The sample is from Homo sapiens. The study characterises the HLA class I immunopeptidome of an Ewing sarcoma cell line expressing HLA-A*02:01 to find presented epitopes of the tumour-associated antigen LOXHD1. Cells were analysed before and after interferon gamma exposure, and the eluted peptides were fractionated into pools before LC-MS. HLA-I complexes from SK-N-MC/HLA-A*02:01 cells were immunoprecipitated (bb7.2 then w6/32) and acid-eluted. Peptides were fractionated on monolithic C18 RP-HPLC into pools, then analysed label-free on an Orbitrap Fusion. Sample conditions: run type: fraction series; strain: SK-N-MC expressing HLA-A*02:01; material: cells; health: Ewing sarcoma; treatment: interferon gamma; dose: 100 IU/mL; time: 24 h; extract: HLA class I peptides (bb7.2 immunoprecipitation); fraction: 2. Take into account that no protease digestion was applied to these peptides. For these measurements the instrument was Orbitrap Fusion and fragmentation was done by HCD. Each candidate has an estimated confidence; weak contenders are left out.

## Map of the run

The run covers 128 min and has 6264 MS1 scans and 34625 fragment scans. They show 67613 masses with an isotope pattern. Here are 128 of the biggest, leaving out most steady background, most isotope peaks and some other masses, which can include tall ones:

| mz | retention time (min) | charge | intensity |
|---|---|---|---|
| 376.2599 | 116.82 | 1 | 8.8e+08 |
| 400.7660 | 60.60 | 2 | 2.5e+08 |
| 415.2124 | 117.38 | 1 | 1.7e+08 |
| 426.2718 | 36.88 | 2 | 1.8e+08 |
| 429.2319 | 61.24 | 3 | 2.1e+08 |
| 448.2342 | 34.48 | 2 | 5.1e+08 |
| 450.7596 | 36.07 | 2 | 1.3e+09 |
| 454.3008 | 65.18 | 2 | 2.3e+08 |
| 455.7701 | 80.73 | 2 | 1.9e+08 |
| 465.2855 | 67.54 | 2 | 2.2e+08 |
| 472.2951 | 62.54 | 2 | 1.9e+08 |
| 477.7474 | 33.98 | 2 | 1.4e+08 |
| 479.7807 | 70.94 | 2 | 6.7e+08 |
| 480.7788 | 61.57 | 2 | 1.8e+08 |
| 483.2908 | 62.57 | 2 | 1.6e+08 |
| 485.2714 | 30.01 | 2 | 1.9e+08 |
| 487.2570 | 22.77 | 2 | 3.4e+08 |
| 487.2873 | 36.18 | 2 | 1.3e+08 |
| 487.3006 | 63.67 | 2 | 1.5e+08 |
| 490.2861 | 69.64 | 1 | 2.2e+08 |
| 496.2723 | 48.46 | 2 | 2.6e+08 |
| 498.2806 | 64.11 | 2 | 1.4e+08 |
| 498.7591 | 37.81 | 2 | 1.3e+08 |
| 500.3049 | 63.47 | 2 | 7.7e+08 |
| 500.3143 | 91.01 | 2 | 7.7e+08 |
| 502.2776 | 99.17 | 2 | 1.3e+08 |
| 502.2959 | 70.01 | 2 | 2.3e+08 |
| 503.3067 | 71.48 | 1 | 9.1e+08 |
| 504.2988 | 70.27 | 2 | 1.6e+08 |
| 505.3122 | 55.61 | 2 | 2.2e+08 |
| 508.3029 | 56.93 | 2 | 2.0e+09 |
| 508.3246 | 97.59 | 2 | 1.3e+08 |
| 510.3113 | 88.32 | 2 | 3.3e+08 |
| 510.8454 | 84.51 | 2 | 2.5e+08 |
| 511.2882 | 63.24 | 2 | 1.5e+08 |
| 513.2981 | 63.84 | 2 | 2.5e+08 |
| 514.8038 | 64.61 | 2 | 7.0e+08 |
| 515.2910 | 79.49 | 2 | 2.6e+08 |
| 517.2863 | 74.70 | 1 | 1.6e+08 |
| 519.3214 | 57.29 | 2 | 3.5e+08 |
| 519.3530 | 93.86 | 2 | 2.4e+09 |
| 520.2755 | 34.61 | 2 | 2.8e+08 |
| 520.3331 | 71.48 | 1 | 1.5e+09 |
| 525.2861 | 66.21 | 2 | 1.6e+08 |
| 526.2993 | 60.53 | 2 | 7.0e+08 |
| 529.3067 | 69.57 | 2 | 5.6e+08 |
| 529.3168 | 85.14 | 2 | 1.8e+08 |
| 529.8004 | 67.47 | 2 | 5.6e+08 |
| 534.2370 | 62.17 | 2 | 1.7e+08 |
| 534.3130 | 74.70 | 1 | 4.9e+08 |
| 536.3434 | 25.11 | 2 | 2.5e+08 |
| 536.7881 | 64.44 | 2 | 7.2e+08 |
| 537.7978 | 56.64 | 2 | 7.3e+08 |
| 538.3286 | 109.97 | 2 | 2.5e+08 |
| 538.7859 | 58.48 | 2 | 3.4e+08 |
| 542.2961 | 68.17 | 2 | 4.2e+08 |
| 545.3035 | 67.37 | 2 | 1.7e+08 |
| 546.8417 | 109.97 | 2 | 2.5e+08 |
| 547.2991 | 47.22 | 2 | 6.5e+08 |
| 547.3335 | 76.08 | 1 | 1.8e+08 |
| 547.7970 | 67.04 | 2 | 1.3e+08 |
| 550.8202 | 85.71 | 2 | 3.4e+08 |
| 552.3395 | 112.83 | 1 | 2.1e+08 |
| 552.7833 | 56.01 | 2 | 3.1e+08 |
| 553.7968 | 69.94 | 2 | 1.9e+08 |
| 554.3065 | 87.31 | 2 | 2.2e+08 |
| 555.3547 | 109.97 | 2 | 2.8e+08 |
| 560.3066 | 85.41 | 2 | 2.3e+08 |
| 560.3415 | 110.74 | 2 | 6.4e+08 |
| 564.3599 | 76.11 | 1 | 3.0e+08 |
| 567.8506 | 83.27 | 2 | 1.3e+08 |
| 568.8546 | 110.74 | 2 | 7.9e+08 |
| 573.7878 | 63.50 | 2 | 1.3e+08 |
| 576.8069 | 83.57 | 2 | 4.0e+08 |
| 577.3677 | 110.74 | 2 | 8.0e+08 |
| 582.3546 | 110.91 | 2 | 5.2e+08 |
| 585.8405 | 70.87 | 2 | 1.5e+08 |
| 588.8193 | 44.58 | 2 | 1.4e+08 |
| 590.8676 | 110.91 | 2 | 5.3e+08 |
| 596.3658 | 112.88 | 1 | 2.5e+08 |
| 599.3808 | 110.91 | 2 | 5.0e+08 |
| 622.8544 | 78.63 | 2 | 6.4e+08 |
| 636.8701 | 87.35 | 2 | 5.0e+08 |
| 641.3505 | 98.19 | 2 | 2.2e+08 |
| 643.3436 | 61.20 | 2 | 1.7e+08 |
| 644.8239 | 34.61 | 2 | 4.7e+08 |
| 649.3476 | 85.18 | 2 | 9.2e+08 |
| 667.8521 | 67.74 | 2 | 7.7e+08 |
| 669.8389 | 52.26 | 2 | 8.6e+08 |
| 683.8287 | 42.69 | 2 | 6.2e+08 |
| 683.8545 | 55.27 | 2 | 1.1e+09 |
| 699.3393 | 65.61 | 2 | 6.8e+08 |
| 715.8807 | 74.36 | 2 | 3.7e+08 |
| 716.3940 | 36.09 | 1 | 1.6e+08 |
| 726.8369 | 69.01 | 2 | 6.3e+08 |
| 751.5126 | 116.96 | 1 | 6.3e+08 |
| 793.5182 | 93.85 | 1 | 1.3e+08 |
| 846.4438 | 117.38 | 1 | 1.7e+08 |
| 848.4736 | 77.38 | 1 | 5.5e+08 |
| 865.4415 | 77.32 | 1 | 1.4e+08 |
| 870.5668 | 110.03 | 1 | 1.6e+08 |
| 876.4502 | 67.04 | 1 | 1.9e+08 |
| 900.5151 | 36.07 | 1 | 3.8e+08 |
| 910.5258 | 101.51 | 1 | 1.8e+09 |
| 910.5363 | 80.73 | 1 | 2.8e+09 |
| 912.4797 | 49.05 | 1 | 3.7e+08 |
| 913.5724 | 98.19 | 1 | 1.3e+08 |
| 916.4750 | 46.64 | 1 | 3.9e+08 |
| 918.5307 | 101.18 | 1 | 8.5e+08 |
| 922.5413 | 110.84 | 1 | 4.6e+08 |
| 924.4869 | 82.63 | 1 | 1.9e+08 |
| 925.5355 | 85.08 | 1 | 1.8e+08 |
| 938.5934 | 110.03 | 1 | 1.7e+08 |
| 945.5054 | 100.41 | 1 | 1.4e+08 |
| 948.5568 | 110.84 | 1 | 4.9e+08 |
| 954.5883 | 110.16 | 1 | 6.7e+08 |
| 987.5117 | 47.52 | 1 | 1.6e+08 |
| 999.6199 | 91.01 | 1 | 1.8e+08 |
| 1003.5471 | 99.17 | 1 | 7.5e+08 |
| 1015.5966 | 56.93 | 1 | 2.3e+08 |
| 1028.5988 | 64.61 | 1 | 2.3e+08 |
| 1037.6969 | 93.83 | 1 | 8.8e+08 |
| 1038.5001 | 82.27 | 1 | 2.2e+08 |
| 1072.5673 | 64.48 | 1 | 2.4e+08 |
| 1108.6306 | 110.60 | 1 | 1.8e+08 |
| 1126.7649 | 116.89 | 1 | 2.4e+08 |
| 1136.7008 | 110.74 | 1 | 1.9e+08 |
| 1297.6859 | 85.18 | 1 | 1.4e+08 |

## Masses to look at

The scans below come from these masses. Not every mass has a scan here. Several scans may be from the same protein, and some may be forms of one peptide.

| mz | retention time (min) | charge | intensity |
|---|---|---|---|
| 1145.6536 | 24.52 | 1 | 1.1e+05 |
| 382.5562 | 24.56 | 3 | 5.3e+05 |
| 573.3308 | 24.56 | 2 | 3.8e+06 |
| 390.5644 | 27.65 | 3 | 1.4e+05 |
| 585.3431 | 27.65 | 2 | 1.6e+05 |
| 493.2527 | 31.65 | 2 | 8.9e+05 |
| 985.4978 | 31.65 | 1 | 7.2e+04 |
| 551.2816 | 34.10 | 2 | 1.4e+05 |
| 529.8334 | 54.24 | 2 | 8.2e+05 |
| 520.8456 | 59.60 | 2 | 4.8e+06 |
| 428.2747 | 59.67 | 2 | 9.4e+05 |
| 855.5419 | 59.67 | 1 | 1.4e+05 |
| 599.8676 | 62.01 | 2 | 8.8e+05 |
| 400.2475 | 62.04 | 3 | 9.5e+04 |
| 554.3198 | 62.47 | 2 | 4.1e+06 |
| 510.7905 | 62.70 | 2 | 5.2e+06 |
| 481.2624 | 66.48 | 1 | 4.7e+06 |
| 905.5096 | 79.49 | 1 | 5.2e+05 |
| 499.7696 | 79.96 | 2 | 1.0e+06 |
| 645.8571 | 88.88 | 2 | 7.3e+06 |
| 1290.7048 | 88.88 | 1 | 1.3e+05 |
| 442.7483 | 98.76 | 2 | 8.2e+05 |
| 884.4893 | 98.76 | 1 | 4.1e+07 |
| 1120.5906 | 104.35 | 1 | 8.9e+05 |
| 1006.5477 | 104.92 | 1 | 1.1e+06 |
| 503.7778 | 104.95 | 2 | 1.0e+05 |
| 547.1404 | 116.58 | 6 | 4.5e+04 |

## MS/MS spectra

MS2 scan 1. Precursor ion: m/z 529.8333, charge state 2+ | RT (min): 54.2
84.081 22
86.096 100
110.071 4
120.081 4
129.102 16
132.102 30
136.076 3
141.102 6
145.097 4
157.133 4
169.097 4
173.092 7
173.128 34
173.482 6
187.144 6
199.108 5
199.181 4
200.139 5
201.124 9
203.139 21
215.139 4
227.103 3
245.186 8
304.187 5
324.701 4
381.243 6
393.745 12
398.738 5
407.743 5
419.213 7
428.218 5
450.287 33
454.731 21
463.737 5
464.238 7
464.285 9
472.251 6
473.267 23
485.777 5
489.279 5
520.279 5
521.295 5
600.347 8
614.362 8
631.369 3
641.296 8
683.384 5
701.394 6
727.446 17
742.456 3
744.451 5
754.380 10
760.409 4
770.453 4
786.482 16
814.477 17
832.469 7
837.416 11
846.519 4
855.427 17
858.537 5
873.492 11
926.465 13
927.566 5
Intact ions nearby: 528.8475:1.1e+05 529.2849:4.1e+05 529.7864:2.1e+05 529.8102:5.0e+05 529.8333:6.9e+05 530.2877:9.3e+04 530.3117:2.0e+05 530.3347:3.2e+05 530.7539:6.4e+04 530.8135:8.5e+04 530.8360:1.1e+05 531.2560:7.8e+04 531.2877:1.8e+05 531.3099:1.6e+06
Ion assignments: 84.08 -> imm K-NH3 | 86.10 -> imm L/I | 132.10 -> y1 | 173.13 -> a2 | 201.12 -> b2 | 245.19 -> y2 | 398.74 -> b7-H2O(2+) | 407.74 -> b7(2+) | 464.29 -> b8(2+) | 472.25 -> b4 | 600.35 -> b5 | 683.38 -> b6-H2O | 701.39 -> b6 | 786.48 -> a7 | 814.48 -> b7 | 858.54 -> y7 | 927.57 -> b8
Matches:
#1 SLDRKTLLL (confidence 0.98)
From: PH domain leucine-rich repeat-containing protein phosphatase 1 (PHLPP1, O60346)
Probable co-eluting peptide: KM(+15.99)YTTLTAL [z=2] - 203.14 -> y2 | 304.19 -> y3 | 641.30 -> b5 | 754.38 -> b6 | 855.43 -> b7 | 926.47 -> b8

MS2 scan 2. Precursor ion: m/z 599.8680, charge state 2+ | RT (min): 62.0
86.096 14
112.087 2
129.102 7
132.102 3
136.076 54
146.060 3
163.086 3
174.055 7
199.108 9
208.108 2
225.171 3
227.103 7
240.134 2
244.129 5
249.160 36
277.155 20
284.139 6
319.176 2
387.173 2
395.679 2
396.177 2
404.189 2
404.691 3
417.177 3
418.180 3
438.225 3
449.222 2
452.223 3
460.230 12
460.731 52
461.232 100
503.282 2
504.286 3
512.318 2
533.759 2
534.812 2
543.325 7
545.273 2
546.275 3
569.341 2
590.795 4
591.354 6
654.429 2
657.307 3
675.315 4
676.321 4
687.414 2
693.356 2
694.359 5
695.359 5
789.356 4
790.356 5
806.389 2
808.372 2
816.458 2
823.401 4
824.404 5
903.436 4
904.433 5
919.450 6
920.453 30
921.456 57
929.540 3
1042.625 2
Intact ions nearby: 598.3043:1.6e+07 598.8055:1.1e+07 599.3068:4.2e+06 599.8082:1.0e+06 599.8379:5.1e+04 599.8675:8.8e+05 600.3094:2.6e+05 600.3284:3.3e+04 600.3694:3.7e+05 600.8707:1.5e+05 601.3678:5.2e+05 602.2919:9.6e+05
Ion assignments: 86.10 -> imm L/I | 112.09 -> imm R-NH3 | 132.10 -> y1 | 512.32 -> b4 | 569.34 -> b5 | 591.35 -> p-NH3(2+) | 687.41 -> y7 | 816.46 -> y8 | 929.54 -> y9 | 1042.63 -> y10
Matches:
#1 RLLEGLRGTAL (confidence 0.90)
From: Paraneoplastic antigen-like protein 6A (PNMA6A, P0CW24)

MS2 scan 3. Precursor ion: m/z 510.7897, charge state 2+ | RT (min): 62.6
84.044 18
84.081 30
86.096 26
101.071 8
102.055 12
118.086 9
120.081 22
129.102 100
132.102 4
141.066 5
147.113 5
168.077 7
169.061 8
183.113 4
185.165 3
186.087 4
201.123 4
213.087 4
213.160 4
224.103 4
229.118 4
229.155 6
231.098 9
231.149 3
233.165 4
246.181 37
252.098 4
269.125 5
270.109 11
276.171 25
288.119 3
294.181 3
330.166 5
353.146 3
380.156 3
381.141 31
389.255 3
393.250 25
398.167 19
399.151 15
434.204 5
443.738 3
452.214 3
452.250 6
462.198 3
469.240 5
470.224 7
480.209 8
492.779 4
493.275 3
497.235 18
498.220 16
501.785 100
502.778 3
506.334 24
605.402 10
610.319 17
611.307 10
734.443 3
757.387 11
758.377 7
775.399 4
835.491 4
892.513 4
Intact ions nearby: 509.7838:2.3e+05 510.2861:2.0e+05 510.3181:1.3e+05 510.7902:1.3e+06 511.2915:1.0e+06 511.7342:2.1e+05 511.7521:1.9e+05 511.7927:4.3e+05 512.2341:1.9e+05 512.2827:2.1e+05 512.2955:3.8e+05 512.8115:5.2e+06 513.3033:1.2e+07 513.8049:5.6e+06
Ion assignments: 84.04 -> imm E-H2O | 84.08 -> imm K-NH3 | 86.10 -> imm L/I | 101.07 -> a1 | 102.06 -> imm E | 118.09 -> y1 | 120.08 -> imm F | 168.08 -> b2-H2O | 169.06 -> b2-NH3 | 185.17 -> int VI-CO | 186.09 -> b2 | 201.12 -> int EV-CO | 213.09 -> int TE-H2O | 213.16 -> int VI | 229.12 -> int EV | 229.16 -> y2-NH3 | 231.10 -> int TE | 246.18 -> y2 | 269.13 -> b3-H2O | 270.11 -> b3-NH3 | 276.17 -> int FK | 288.12 -> int GTE | 330.17 -> int TEV | 389.26 -> int IFK | 393.25 -> y3 | 398.17 -> b4-H2O | 399.15 -> b4-NH3 | 443.74 -> b8-NH3(2+) | 452.25 -> b8(2+) | 497.24 -> b5-H2O | 498.22 -> b5-NH3 | 501.79 -> p-H2O(2+) | 506.33 -> y4 | 605.40 -> y5 | 610.32 -> b6-H2O | 611.31 -> b6-NH3 | 734.44 -> y6 | 757.39 -> b7-H2O | 758.38 -> b7-NH3 | 775.40 -> b7 | 835.49 -> y7 | 892.51 -> y8
Matches:
#1 QGTEVIFKV (confidence 0.99)
From: TBC1 domain family member 4 (TBC1D4, O60343) (or a close relative)

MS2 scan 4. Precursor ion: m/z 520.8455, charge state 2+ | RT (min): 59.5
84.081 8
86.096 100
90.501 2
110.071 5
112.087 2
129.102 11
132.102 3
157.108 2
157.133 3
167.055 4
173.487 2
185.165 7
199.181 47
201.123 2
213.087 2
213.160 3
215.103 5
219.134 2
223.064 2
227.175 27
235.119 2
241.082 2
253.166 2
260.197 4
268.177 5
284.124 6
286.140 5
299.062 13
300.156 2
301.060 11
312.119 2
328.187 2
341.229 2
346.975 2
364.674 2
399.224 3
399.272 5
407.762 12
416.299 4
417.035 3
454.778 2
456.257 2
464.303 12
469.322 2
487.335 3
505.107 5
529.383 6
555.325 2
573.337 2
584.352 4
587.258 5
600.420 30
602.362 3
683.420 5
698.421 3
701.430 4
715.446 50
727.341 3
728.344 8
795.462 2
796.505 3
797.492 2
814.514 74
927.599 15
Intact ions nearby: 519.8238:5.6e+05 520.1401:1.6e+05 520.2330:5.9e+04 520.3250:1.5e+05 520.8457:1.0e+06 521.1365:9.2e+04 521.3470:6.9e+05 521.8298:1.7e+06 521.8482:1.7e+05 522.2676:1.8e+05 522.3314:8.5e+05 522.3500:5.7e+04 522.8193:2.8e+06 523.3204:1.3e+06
Ion assignments: 84.08 -> imm K-NH3 | 86.10 -> imm L/I | 112.09 -> imm R-NH3 | 132.10 -> y1 | 185.17 -> int LV-CO | 199.18 -> a2 | 213.16 -> int LV | 215.10 -> int VD | 227.18 -> b2 | 260.20 -> y2 | 286.14 -> int VDA | 300.16 -> int DAI | 328.19 -> int LVD | 341.23 -> int AIR | 399.22 -> int LVDA | 399.27 -> y3-NH3 | 407.76 -> y7(2+) | 416.30 -> y3 | 456.26 -> int DAIR | 464.30 -> y8(2+) | 469.32 -> int AIRK | 529.38 -> y4 | 600.42 -> y5 | 698.42 -> y6-NH3 | 715.45 -> y6 | 796.51 -> y7-H2O | 797.49 -> y7-NH3 | 814.51 -> y7 | 927.60 -> y8
Matches:
#1 ILVDAIRKI (confidence 0.65)
#2 LIVDIAKRI (confidence 0.35)
From: CCR4-NOT transcription complex subunit 3 (CNOT3, O75175), if the peptide is right

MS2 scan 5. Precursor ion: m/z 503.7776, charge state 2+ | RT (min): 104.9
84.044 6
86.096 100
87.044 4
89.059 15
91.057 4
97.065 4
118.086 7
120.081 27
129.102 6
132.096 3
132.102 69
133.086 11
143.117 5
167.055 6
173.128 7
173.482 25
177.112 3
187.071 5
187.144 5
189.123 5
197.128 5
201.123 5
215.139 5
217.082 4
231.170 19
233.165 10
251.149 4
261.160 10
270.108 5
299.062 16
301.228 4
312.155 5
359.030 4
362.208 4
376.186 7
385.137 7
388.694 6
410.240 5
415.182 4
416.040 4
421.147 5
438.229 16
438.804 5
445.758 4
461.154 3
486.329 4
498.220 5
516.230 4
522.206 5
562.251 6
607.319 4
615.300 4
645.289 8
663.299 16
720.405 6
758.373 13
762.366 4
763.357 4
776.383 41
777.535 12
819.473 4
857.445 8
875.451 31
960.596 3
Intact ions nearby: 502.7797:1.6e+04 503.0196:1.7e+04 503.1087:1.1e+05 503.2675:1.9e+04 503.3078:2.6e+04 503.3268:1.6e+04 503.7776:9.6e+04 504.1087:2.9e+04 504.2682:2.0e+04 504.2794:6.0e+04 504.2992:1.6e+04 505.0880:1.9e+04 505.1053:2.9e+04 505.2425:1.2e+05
Ion assignments: 86.10 -> imm L/I | 120.08 -> imm F | 132.10 -> y1 | 187.07 -> int DA | 187.14 -> int TL-CO | 197.13 -> int TL-H2O | 215.14 -> int TL | 217.08 -> int DT | 231.17 -> y2 | 233.17 -> a2 | 261.16 -> b2 | 376.19 -> b3 | 415.18 -> int LDAD | 562.25 -> b5 | 645.29 -> b6-H2O | 663.30 -> b6 | 758.37 -> b7-H2O | 776.38 -> b7 | 857.45 -> b8-H2O | 875.45 -> b8
Matches:
#1 FLDADTLVL (confidence 0.95)
From: Glycogenin-2 (GYG2, O15488)

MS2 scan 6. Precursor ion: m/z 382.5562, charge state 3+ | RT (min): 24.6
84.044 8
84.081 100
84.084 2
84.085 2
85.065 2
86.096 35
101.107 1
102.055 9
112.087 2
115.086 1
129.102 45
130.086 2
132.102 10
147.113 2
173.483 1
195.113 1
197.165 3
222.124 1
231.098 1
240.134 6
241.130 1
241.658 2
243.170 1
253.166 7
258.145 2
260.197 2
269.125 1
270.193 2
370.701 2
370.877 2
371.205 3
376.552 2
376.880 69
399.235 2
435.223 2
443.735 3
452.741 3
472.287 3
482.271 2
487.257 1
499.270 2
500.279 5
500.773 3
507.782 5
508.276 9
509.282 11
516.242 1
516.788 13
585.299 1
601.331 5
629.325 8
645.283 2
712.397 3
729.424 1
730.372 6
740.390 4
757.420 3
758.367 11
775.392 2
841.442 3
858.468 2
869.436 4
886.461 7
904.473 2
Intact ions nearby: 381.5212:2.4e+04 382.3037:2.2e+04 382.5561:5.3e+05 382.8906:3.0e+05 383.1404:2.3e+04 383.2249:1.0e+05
Ion assignments: 84.04 -> imm E-H2O | 84.08 -> imm K-NH3 | 86.10 -> imm L/I | 101.11 -> a1 | 102.06 -> imm E | 112.09 -> imm R-NH3 | 132.10 -> y1 | 231.10 -> int ET | 240.13 -> int EK-H2O | 243.17 -> y2-NH3 | 258.15 -> int EK | 260.20 -> y2 | 270.19 -> int LR | 370.70 -> b6-NH3(2+) | 376.55 -> p-H2O(3+) | 376.88 -> p-NH3(3+) | 399.24 -> int LRE | 435.22 -> b7-NH3(2+) | 443.74 -> b7(2+) | 452.74 -> y7(2+) | 499.27 -> b8-NH3(2+) | 500.77 -> y8-NH3(2+) | 507.78 -> b8(2+) | 509.28 -> y8(2+) | 516.24 -> int RETE | 729.42 -> a6 | 740.39 -> b6-NH3 | 757.42 -> b6 | 858.47 -> a7 | 869.44 -> b7-NH3 | 886.46 -> b7 | 904.47 -> y7
Matches:
#1 KLRETEEKL (confidence 0.99)
From: ATPase MORC2 (MORC2, Q9Y6X9)

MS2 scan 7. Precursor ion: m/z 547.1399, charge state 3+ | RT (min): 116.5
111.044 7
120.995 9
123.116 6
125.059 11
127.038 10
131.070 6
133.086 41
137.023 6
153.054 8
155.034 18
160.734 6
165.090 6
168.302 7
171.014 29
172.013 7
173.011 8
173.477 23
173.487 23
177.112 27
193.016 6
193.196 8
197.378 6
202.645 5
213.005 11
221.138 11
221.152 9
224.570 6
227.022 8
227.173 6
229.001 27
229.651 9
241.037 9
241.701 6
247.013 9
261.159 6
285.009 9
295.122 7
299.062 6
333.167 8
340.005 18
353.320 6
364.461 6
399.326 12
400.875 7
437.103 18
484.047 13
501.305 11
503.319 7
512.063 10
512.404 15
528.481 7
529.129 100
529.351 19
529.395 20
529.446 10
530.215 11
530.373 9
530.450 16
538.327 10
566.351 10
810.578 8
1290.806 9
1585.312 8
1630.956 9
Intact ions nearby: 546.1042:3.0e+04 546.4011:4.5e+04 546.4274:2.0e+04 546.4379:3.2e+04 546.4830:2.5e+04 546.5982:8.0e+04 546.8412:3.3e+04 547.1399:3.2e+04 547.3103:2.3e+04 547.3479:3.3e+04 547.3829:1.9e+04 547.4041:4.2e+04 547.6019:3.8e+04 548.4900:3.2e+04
Ion assignments: -
Matches: no peptide assigned

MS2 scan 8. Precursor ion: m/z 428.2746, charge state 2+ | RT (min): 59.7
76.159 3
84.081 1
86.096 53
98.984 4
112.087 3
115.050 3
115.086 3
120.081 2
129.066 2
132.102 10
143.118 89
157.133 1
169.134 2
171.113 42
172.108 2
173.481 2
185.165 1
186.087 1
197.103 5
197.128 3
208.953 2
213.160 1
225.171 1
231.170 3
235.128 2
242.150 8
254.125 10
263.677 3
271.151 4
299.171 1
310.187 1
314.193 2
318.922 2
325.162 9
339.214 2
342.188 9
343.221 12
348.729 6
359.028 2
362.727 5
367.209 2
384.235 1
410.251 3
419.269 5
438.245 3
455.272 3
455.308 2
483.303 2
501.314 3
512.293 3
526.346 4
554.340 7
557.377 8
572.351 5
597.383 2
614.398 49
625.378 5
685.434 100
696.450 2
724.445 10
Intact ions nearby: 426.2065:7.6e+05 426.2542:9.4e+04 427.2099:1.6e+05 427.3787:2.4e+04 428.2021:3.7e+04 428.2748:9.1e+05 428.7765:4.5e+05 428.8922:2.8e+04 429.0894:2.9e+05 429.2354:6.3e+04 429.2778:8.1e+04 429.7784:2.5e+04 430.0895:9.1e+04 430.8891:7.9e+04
Ion assignments: 86.10 -> imm L/I | 112.09 -> imm R-NH3 | 115.05 -> int GG | 129.07 -> int AG | 132.10 -> y1 | 143.12 -> a2 | 171.11 -> b2 | 186.09 -> int AGG | 213.16 -> y2-H2O | 231.17 -> y2 | 242.15 -> b3 | 271.15 -> int GGR | 299.17 -> b4 | 342.19 -> int AGGR | 343.22 -> y7(2+) | 362.73 -> b8(2+) | 384.24 -> int GGRI | 419.27 -> p-H2O(2+) | 512.29 -> b6 | 557.38 -> y5 | 597.38 -> a7 | 614.40 -> y6 | 625.38 -> b7 | 685.43 -> y7 | 696.45 -> a8 | 724.45 -> b8
Matches:
#1 GLAGGRIVL (confidence 0.99)
From: Histone deacetylase 4 (HDAC4, P56524)

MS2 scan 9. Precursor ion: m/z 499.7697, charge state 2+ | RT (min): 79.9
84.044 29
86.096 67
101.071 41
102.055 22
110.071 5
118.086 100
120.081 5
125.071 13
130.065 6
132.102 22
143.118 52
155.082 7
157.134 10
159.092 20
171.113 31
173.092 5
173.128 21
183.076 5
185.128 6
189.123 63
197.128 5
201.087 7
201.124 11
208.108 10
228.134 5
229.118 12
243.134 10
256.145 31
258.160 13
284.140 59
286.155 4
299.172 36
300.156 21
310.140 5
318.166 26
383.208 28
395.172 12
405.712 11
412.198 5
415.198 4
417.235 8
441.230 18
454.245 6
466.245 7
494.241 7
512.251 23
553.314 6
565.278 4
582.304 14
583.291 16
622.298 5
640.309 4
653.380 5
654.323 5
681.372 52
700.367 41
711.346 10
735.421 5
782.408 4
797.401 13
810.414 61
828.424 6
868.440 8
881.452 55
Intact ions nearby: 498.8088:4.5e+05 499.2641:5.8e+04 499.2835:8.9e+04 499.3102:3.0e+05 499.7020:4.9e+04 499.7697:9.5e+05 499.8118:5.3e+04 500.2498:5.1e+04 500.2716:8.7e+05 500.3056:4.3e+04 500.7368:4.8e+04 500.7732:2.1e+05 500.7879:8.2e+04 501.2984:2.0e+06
Ion assignments: 84.04 -> imm E-H2O | 101.07 -> imm Q | 102.06 -> imm E | 118.09 -> y1 | 143.12 -> a2 | 159.09 -> imm W | 171.11 -> b2 | 173.09 -> int EA-CO | 183.08 -> int EA-H2O | 189.12 -> y2 | 201.09 -> int EA | 201.12 -> int VE-CO | 228.13 -> int VQ | 229.12 -> int VE | 256.15 -> int PW-CO | 258.16 -> int WV-CO | 284.14 -> int PW | 286.16 -> int WV | 299.17 -> b3 | 300.16 -> y3-H2O | 318.17 -> y3 | 383.21 -> int PWV | 412.20 -> int QPW | 415.20 -> int WVE | 417.24 -> y4 | 512.25 -> int PWVE | 565.28 -> b5-NH3 | 582.30 -> b5 | 583.29 -> int PWVEA | 653.38 -> a6 | 681.37 -> b6 | 700.37 -> y6 | 810.41 -> b7 | 828.42 -> y7 | 881.45 -> b8
Matches:
#1 AVQPWVEAV (confidence 0.99)
From: Paraneoplastic antigen-like protein 6A (PNMA6A, P0CW24)

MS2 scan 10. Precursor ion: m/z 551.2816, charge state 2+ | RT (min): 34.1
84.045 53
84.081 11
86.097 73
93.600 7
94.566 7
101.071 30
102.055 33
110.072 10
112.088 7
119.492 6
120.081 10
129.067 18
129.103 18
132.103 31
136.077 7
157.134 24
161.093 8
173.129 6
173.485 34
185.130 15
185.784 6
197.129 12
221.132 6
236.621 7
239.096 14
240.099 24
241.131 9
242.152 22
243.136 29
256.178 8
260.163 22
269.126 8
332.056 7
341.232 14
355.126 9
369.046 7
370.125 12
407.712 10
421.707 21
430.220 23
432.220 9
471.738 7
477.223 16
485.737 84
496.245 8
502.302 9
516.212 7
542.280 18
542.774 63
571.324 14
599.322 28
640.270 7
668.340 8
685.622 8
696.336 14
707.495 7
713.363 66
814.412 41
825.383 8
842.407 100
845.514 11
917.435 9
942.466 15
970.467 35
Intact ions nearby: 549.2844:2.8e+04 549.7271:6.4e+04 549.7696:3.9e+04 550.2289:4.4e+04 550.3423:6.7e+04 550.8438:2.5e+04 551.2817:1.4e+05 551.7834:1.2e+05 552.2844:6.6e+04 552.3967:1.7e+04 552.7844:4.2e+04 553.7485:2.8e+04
Ion assignments: 84.05 -> imm E-H2O | 86.10 -> imm L/I | 101.07 -> imm Q | 102.06 -> imm E | 112.09 -> imm R-NH3 | 132.10 -> y1 | 157.13 -> a2 | 185.13 -> b2 | 242.15 -> y2-H2O | 243.14 -> y2-NH3 | 260.16 -> y2 | 341.23 -> b3 | 421.71 -> b7(2+) | 477.22 -> b8-NH3(2+) | 485.74 -> b8(2+) | 542.28 -> p-H2O(2+) | 542.77 -> p-NH3(2+) | 571.32 -> a5 | 599.32 -> b5 | 696.34 -> b6-NH3 | 713.36 -> b6 | 814.41 -> a7 | 825.38 -> b7-NH3 | 842.41 -> b7 | 917.44 -> y7 | 942.47 -> a8 | 970.47 -> b8
Matches:
#1 ALREENEQL (confidence 0.99)
From: Protein-lysine N-methyltransferase SMYD4 (SMYD4, Q8IYR2)

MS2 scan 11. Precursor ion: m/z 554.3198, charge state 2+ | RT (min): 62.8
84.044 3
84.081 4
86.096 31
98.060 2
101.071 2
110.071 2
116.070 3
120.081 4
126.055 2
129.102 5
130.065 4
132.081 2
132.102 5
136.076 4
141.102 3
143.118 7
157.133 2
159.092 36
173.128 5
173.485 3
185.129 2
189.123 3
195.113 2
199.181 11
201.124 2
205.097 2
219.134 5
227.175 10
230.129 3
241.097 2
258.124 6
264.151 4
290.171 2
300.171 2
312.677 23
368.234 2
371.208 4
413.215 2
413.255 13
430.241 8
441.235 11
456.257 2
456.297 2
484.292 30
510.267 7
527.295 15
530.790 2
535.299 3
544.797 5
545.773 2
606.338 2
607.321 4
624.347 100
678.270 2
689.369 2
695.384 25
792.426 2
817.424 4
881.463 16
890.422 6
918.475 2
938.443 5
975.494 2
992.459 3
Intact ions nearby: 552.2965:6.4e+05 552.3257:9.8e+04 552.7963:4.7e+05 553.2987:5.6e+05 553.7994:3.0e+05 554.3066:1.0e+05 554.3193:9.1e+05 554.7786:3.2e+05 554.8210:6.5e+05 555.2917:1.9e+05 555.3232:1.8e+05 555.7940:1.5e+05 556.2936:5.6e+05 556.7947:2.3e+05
Ion assignments: 86.10 -> imm L/I | 159.09 -> imm W | 195.11 -> int PP | 199.18 -> a2 | 227.18 -> b2 | 230.13 -> int WA-CO | 258.12 -> int WA | 264.15 -> y5(2+) | 300.17 -> int LW | 312.68 -> y6(2+) | 371.21 -> int LWA | 413.22 -> y4-NH3 | 413.26 -> b3 | 430.24 -> y4 | 441.24 -> y8(2+) | 456.30 -> a4 | 484.29 -> b4 | 510.27 -> y5-NH3 | 527.30 -> y5 | 535.30 -> int PPPSR | 606.34 -> y6-H2O | 607.32 -> y6-NH3 | 624.35 -> y6 | 695.38 -> y7 | 881.46 -> y8
Matches:
#1 LLWAPPPSRA (confidence 0.99)
From: Collagen alpha-1(V) chain (COL5A1, P20908)

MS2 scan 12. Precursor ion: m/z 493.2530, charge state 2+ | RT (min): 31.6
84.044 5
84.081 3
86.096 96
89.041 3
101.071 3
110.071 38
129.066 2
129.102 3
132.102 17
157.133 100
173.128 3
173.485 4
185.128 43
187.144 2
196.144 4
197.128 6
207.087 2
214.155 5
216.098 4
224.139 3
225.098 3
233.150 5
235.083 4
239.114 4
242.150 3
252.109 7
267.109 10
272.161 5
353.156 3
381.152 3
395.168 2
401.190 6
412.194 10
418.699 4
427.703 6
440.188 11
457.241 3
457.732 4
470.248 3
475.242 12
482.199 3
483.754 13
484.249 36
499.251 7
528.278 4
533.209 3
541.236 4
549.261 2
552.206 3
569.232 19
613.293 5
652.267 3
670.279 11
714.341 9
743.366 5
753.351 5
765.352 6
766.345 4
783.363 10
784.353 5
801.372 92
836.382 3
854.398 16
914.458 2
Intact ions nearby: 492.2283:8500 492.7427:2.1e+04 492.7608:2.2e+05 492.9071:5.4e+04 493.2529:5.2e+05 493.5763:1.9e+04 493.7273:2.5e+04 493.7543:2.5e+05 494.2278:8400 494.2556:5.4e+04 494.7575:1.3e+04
Ion assignments: 84.04 -> imm E-H2O | 86.10 -> imm L/I | 110.07 -> imm H | 132.10 -> y1 | 157.13 -> a2 | 185.13 -> b2 | 216.10 -> int TN | 233.15 -> y2 | 239.11 -> int HE-CO | 252.11 -> int NH | 267.11 -> int HE | 272.16 -> b3 | 353.16 -> int TNH | 381.15 -> int NHE | 401.19 -> y7(2+) | 418.70 -> b8-H2O(2+) | 427.70 -> b8(2+) | 440.19 -> int STNH | 457.73 -> y8(2+) | 482.20 -> int TNHE | 484.25 -> p-H2O(2+) | 499.25 -> y4 | 613.29 -> y5 | 714.34 -> y6 | 753.35 -> b7 | 783.36 -> y7-H2O | 784.35 -> y7-NH3 | 801.37 -> y7 | 836.38 -> b8-H2O | 854.40 -> b8 | 914.46 -> y8
Matches:
#1 ALSTNHETI (confidence 0.99)
From: ATPase MORC2 (MORC2, Q9Y6X9)

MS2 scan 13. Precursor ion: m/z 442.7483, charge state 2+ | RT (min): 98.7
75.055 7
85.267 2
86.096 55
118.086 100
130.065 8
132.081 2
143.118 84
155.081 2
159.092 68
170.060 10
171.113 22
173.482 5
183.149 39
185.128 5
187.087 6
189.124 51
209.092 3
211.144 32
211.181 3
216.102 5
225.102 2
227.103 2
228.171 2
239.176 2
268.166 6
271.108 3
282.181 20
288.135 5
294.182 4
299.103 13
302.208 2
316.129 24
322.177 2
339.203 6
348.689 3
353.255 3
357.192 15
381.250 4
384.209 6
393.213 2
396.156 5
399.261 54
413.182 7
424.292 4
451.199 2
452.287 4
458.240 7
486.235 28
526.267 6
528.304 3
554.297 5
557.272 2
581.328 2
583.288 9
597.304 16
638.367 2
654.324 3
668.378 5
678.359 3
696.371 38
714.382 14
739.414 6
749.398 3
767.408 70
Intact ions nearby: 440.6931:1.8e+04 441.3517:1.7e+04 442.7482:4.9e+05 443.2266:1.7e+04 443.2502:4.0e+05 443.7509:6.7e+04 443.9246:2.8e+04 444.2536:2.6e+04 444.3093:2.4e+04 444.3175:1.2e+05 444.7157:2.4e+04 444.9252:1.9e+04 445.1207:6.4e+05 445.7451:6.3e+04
Ion assignments: 86.10 -> imm L/I | 118.09 -> y1 | 143.12 -> a2 | 159.09 -> imm W | 171.11 -> b2 | 183.15 -> int PL-CO | 185.13 -> int LA | 189.12 -> y2 | 209.09 -> int EP-H2O | 211.14 -> int PL | 227.10 -> int EP | 282.18 -> int PLA | 288.14 -> int WE-CO | 302.21 -> y3 | 316.13 -> int WE | 357.19 -> b3 | 381.25 -> y4-H2O | 399.26 -> y4 | 413.18 -> int WEP | 458.24 -> a4 | 486.24 -> b4 | 526.27 -> int IWEP | 528.30 -> y5 | 583.29 -> b5 | 668.38 -> a6 | 678.36 -> b6-H2O | 696.37 -> b6 | 714.38 -> y6 | 739.41 -> a7 | 749.40 -> b7-H2O | 767.41 -> b7
Matches:
#1 GIWEPLAV (confidence 0.99)
From: T-complex protein 1 subunit gamma (CCT3, P49368)

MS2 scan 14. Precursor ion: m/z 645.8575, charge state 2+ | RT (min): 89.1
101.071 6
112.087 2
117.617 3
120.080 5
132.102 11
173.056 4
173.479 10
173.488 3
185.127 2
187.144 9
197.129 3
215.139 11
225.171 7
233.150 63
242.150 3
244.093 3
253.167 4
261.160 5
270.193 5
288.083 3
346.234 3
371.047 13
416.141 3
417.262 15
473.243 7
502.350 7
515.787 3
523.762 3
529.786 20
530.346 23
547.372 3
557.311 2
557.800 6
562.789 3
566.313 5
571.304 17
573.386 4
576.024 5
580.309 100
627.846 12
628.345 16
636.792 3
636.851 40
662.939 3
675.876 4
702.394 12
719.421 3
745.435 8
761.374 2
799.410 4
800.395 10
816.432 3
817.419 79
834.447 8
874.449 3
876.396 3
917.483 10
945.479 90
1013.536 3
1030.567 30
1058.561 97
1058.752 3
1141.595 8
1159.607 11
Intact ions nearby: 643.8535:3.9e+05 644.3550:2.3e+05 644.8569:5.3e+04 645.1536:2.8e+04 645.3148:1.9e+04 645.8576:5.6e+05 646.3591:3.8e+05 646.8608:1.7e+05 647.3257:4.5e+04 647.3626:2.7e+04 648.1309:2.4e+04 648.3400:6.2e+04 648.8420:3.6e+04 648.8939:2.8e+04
Ion assignments: 101.07 -> imm Q | 112.09 -> imm R-NH3 | 120.08 -> imm F | 132.10 -> y1 | 173.06 -> int DG | 215.14 -> y2-H2O | 233.15 -> y2 | 242.15 -> int QL | 244.09 -> int DQ | 253.17 -> b2-NH3 | 261.16 -> int LF | 270.19 -> b2 | 288.08 -> int DGD | 346.23 -> y3 | 416.14 -> int DGDQ | 417.26 -> b3 | 473.24 -> b8(2+) | 502.35 -> a4 | 529.79 -> b9(2+) | 530.35 -> b4 | 571.30 -> y5-H2O | 580.31 -> b10(2+) | 628.35 -> b5-NH3 | 636.85 -> p-H2O(2+) | 702.39 -> b6 | 761.37 -> y7 | 799.41 -> b7-H2O | 800.40 -> b7-NH3 | 817.42 -> b7 | 874.45 -> y8 | 917.48 -> a8 | 945.48 -> b8 | 1030.57 -> a9 | 1058.56 -> b9 | 1141.60 -> b10-H2O | 1159.61 -> b10
Matches:
#1 RLFLDGDQLTL (confidence 0.99)
From: Chloride intracellular channel protein 2 (CLIC2, O15247)

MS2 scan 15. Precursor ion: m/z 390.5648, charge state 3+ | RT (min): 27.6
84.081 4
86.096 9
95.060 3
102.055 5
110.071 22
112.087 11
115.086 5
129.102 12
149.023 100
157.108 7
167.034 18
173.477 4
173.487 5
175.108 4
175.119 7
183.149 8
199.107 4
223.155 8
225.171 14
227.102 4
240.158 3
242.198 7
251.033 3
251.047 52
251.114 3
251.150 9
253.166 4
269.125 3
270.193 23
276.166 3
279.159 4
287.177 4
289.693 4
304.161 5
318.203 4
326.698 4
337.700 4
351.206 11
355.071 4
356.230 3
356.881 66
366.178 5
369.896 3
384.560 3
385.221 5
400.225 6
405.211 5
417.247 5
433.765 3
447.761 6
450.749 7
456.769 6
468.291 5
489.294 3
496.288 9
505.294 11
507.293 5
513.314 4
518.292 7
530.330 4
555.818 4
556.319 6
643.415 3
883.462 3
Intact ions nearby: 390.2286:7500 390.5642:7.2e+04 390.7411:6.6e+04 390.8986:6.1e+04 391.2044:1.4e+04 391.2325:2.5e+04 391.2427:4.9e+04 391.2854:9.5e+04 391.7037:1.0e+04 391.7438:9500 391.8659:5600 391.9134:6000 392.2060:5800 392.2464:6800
Ion assignments: 86.10 -> imm L/I | 102.06 -> y1-H2O | 112.09 -> imm R-NH3 | 175.12 -> b3-H2O(2+) | 242.20 -> a2 | 253.17 -> b2-NH3 | 270.19 -> b2 | 276.17 -> y2 | 326.70 -> b5(2+) | 337.70 -> y5(2+) | 384.56 -> p-H2O(3+) | 405.21 -> y3 | 447.76 -> b7(2+) | 450.75 -> y7(2+) | 468.29 -> a4 | 496.29 -> b4 | 507.29 -> y8(2+) | 518.29 -> y4 | 883.46 -> y7-NH3
Matches:
#1 RLPERLERT (confidence 0.99)
From: PH domain leucine-rich repeat-containing protein phosphatase 1 (PHLPP1, O60346)

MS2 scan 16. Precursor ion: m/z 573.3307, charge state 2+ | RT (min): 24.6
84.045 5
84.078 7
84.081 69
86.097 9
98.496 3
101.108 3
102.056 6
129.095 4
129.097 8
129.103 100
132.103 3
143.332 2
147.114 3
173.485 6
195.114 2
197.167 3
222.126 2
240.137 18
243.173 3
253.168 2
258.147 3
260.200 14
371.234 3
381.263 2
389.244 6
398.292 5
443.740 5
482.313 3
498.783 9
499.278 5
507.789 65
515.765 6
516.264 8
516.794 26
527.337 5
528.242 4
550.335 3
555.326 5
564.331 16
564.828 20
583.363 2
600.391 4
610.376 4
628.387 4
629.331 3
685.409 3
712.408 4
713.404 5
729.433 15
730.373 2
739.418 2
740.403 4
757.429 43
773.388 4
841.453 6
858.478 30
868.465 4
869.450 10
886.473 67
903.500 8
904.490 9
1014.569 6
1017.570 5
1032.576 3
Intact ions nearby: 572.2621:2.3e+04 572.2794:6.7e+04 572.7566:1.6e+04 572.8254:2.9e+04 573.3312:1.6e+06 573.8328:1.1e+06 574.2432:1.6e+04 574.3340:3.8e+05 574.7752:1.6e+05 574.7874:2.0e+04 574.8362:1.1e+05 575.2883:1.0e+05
The same neutral mass as scan 6, at another charge and at about the same time. The peaks in common include that scan's b6, b7, b7(2+), b8(2+), y1, y2 and y7.
Ion assignments: 84.05 -> imm E-H2O | 84.08 -> imm K-NH3 | 86.10 -> imm L/I | 101.11 -> a1 | 102.06 -> imm E | 132.10 -> y1 | 240.14 -> int EK-H2O | 243.17 -> y2-NH3 | 258.15 -> int EK | 260.20 -> y2 | 371.23 -> y3-H2O | 381.26 -> b3-NH3 | 389.24 -> y3 | 398.29 -> b3 | 443.74 -> b7(2+) | 498.78 -> b8-H2O(2+) | 499.28 -> b8-NH3(2+) | 507.79 -> b8(2+) | 527.34 -> b4 | 564.33 -> p-H2O(2+) | 564.83 -> p-NH3(2+) | 600.39 -> a5 | 610.38 -> b5-H2O | 628.39 -> b5 | 729.43 -> a6 | 730.37 -> y6-H2O | 739.42 -> b6-H2O | 740.40 -> b6-NH3 | 757.43 -> b6 | 858.48 -> a7 | 868.47 -> b7-H2O | 869.45 -> b7-NH3 | 886.47 -> b7 | 904.49 -> y7 | 1014.57 -> b8 | 1017.57 -> y8
Matches:
#1 KLRETEEKL (confidence 0.99)
From: ATPase MORC2 (MORC2, Q9Y6X9)

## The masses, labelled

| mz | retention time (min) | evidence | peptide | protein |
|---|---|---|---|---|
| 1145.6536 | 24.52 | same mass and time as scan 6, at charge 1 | KLRETEEKL | MORC2 |
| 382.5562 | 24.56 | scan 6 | KLRETEEKL | MORC2 |
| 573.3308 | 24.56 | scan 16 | KLRETEEKL | MORC2 |
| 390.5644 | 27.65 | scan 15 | RLPERLERT | PHLPP1 |
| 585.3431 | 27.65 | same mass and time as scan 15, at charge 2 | RLPERLERT | PHLPP1 |
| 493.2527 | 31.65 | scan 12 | ALSTNHETI | MORC2 |
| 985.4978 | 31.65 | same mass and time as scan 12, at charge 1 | ALSTNHETI | MORC2 |
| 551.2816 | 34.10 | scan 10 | ALREENEQL | SMYD4 |
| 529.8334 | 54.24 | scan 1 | SLDRKTLLL | PHLPP1 |
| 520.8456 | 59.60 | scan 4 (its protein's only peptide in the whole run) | ILVDAIRKI (uncertain) | CNOT3, if the peptide is right (rests on one peptide) |
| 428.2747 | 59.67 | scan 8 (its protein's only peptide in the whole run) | GLAGGRIVL | HDAC4 (rests on one peptide) |
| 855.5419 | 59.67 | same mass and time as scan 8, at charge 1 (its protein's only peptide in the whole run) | GLAGGRIVL | HDAC4 (rests on one peptide) |
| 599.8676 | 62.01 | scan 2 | RLLEGLRGTAL | PNMA6A |
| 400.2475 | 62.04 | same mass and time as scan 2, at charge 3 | RLLEGLRGTAL | PNMA6A |
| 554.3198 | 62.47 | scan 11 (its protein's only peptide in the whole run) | LLWAPPPSRA | COL5A1 (rests on one peptide) |
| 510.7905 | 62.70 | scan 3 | QGTEVIFKV | TBC1D4 (or a close relative) |
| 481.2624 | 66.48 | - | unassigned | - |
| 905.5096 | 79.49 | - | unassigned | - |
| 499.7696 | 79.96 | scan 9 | AVQPWVEAV | PNMA6A |
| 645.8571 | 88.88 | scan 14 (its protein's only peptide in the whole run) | RLFLDGDQLTL | CLIC2 (rests on one peptide) |
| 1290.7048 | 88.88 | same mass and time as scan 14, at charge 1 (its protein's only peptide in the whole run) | RLFLDGDQLTL | CLIC2 (rests on one peptide) |
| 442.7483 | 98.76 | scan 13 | GIWEPLAV | CCT3 |
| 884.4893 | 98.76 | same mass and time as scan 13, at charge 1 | GIWEPLAV | CCT3 |
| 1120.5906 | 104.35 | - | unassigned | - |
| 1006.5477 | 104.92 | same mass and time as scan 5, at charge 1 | FLDADTLVL | GYG2 |
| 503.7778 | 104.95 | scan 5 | FLDADTLVL | GYG2 |
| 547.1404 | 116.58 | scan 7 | unassigned | - |

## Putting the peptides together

- Scans 1 and 15: 2 peptides of PH domain leucine-rich repeat-containing protein phosphatase 1 (PHLPP1, O60346). These scans cover residues 171-179 and 954-962 of its 1717 residues.
- Scans 2 and 9: 2 peptides of Paraneoplastic antigen-like protein 6A (PNMA6A, P0CW24). These scans cover residues 142-150 and 196-206 of its 399 residues.
- Scans 6, 12 and 16: 2 peptides of ATPase MORC2 (MORC2, Q9Y6X9). These scans cover residues 900-908 and 986-994 of its 1032 residues.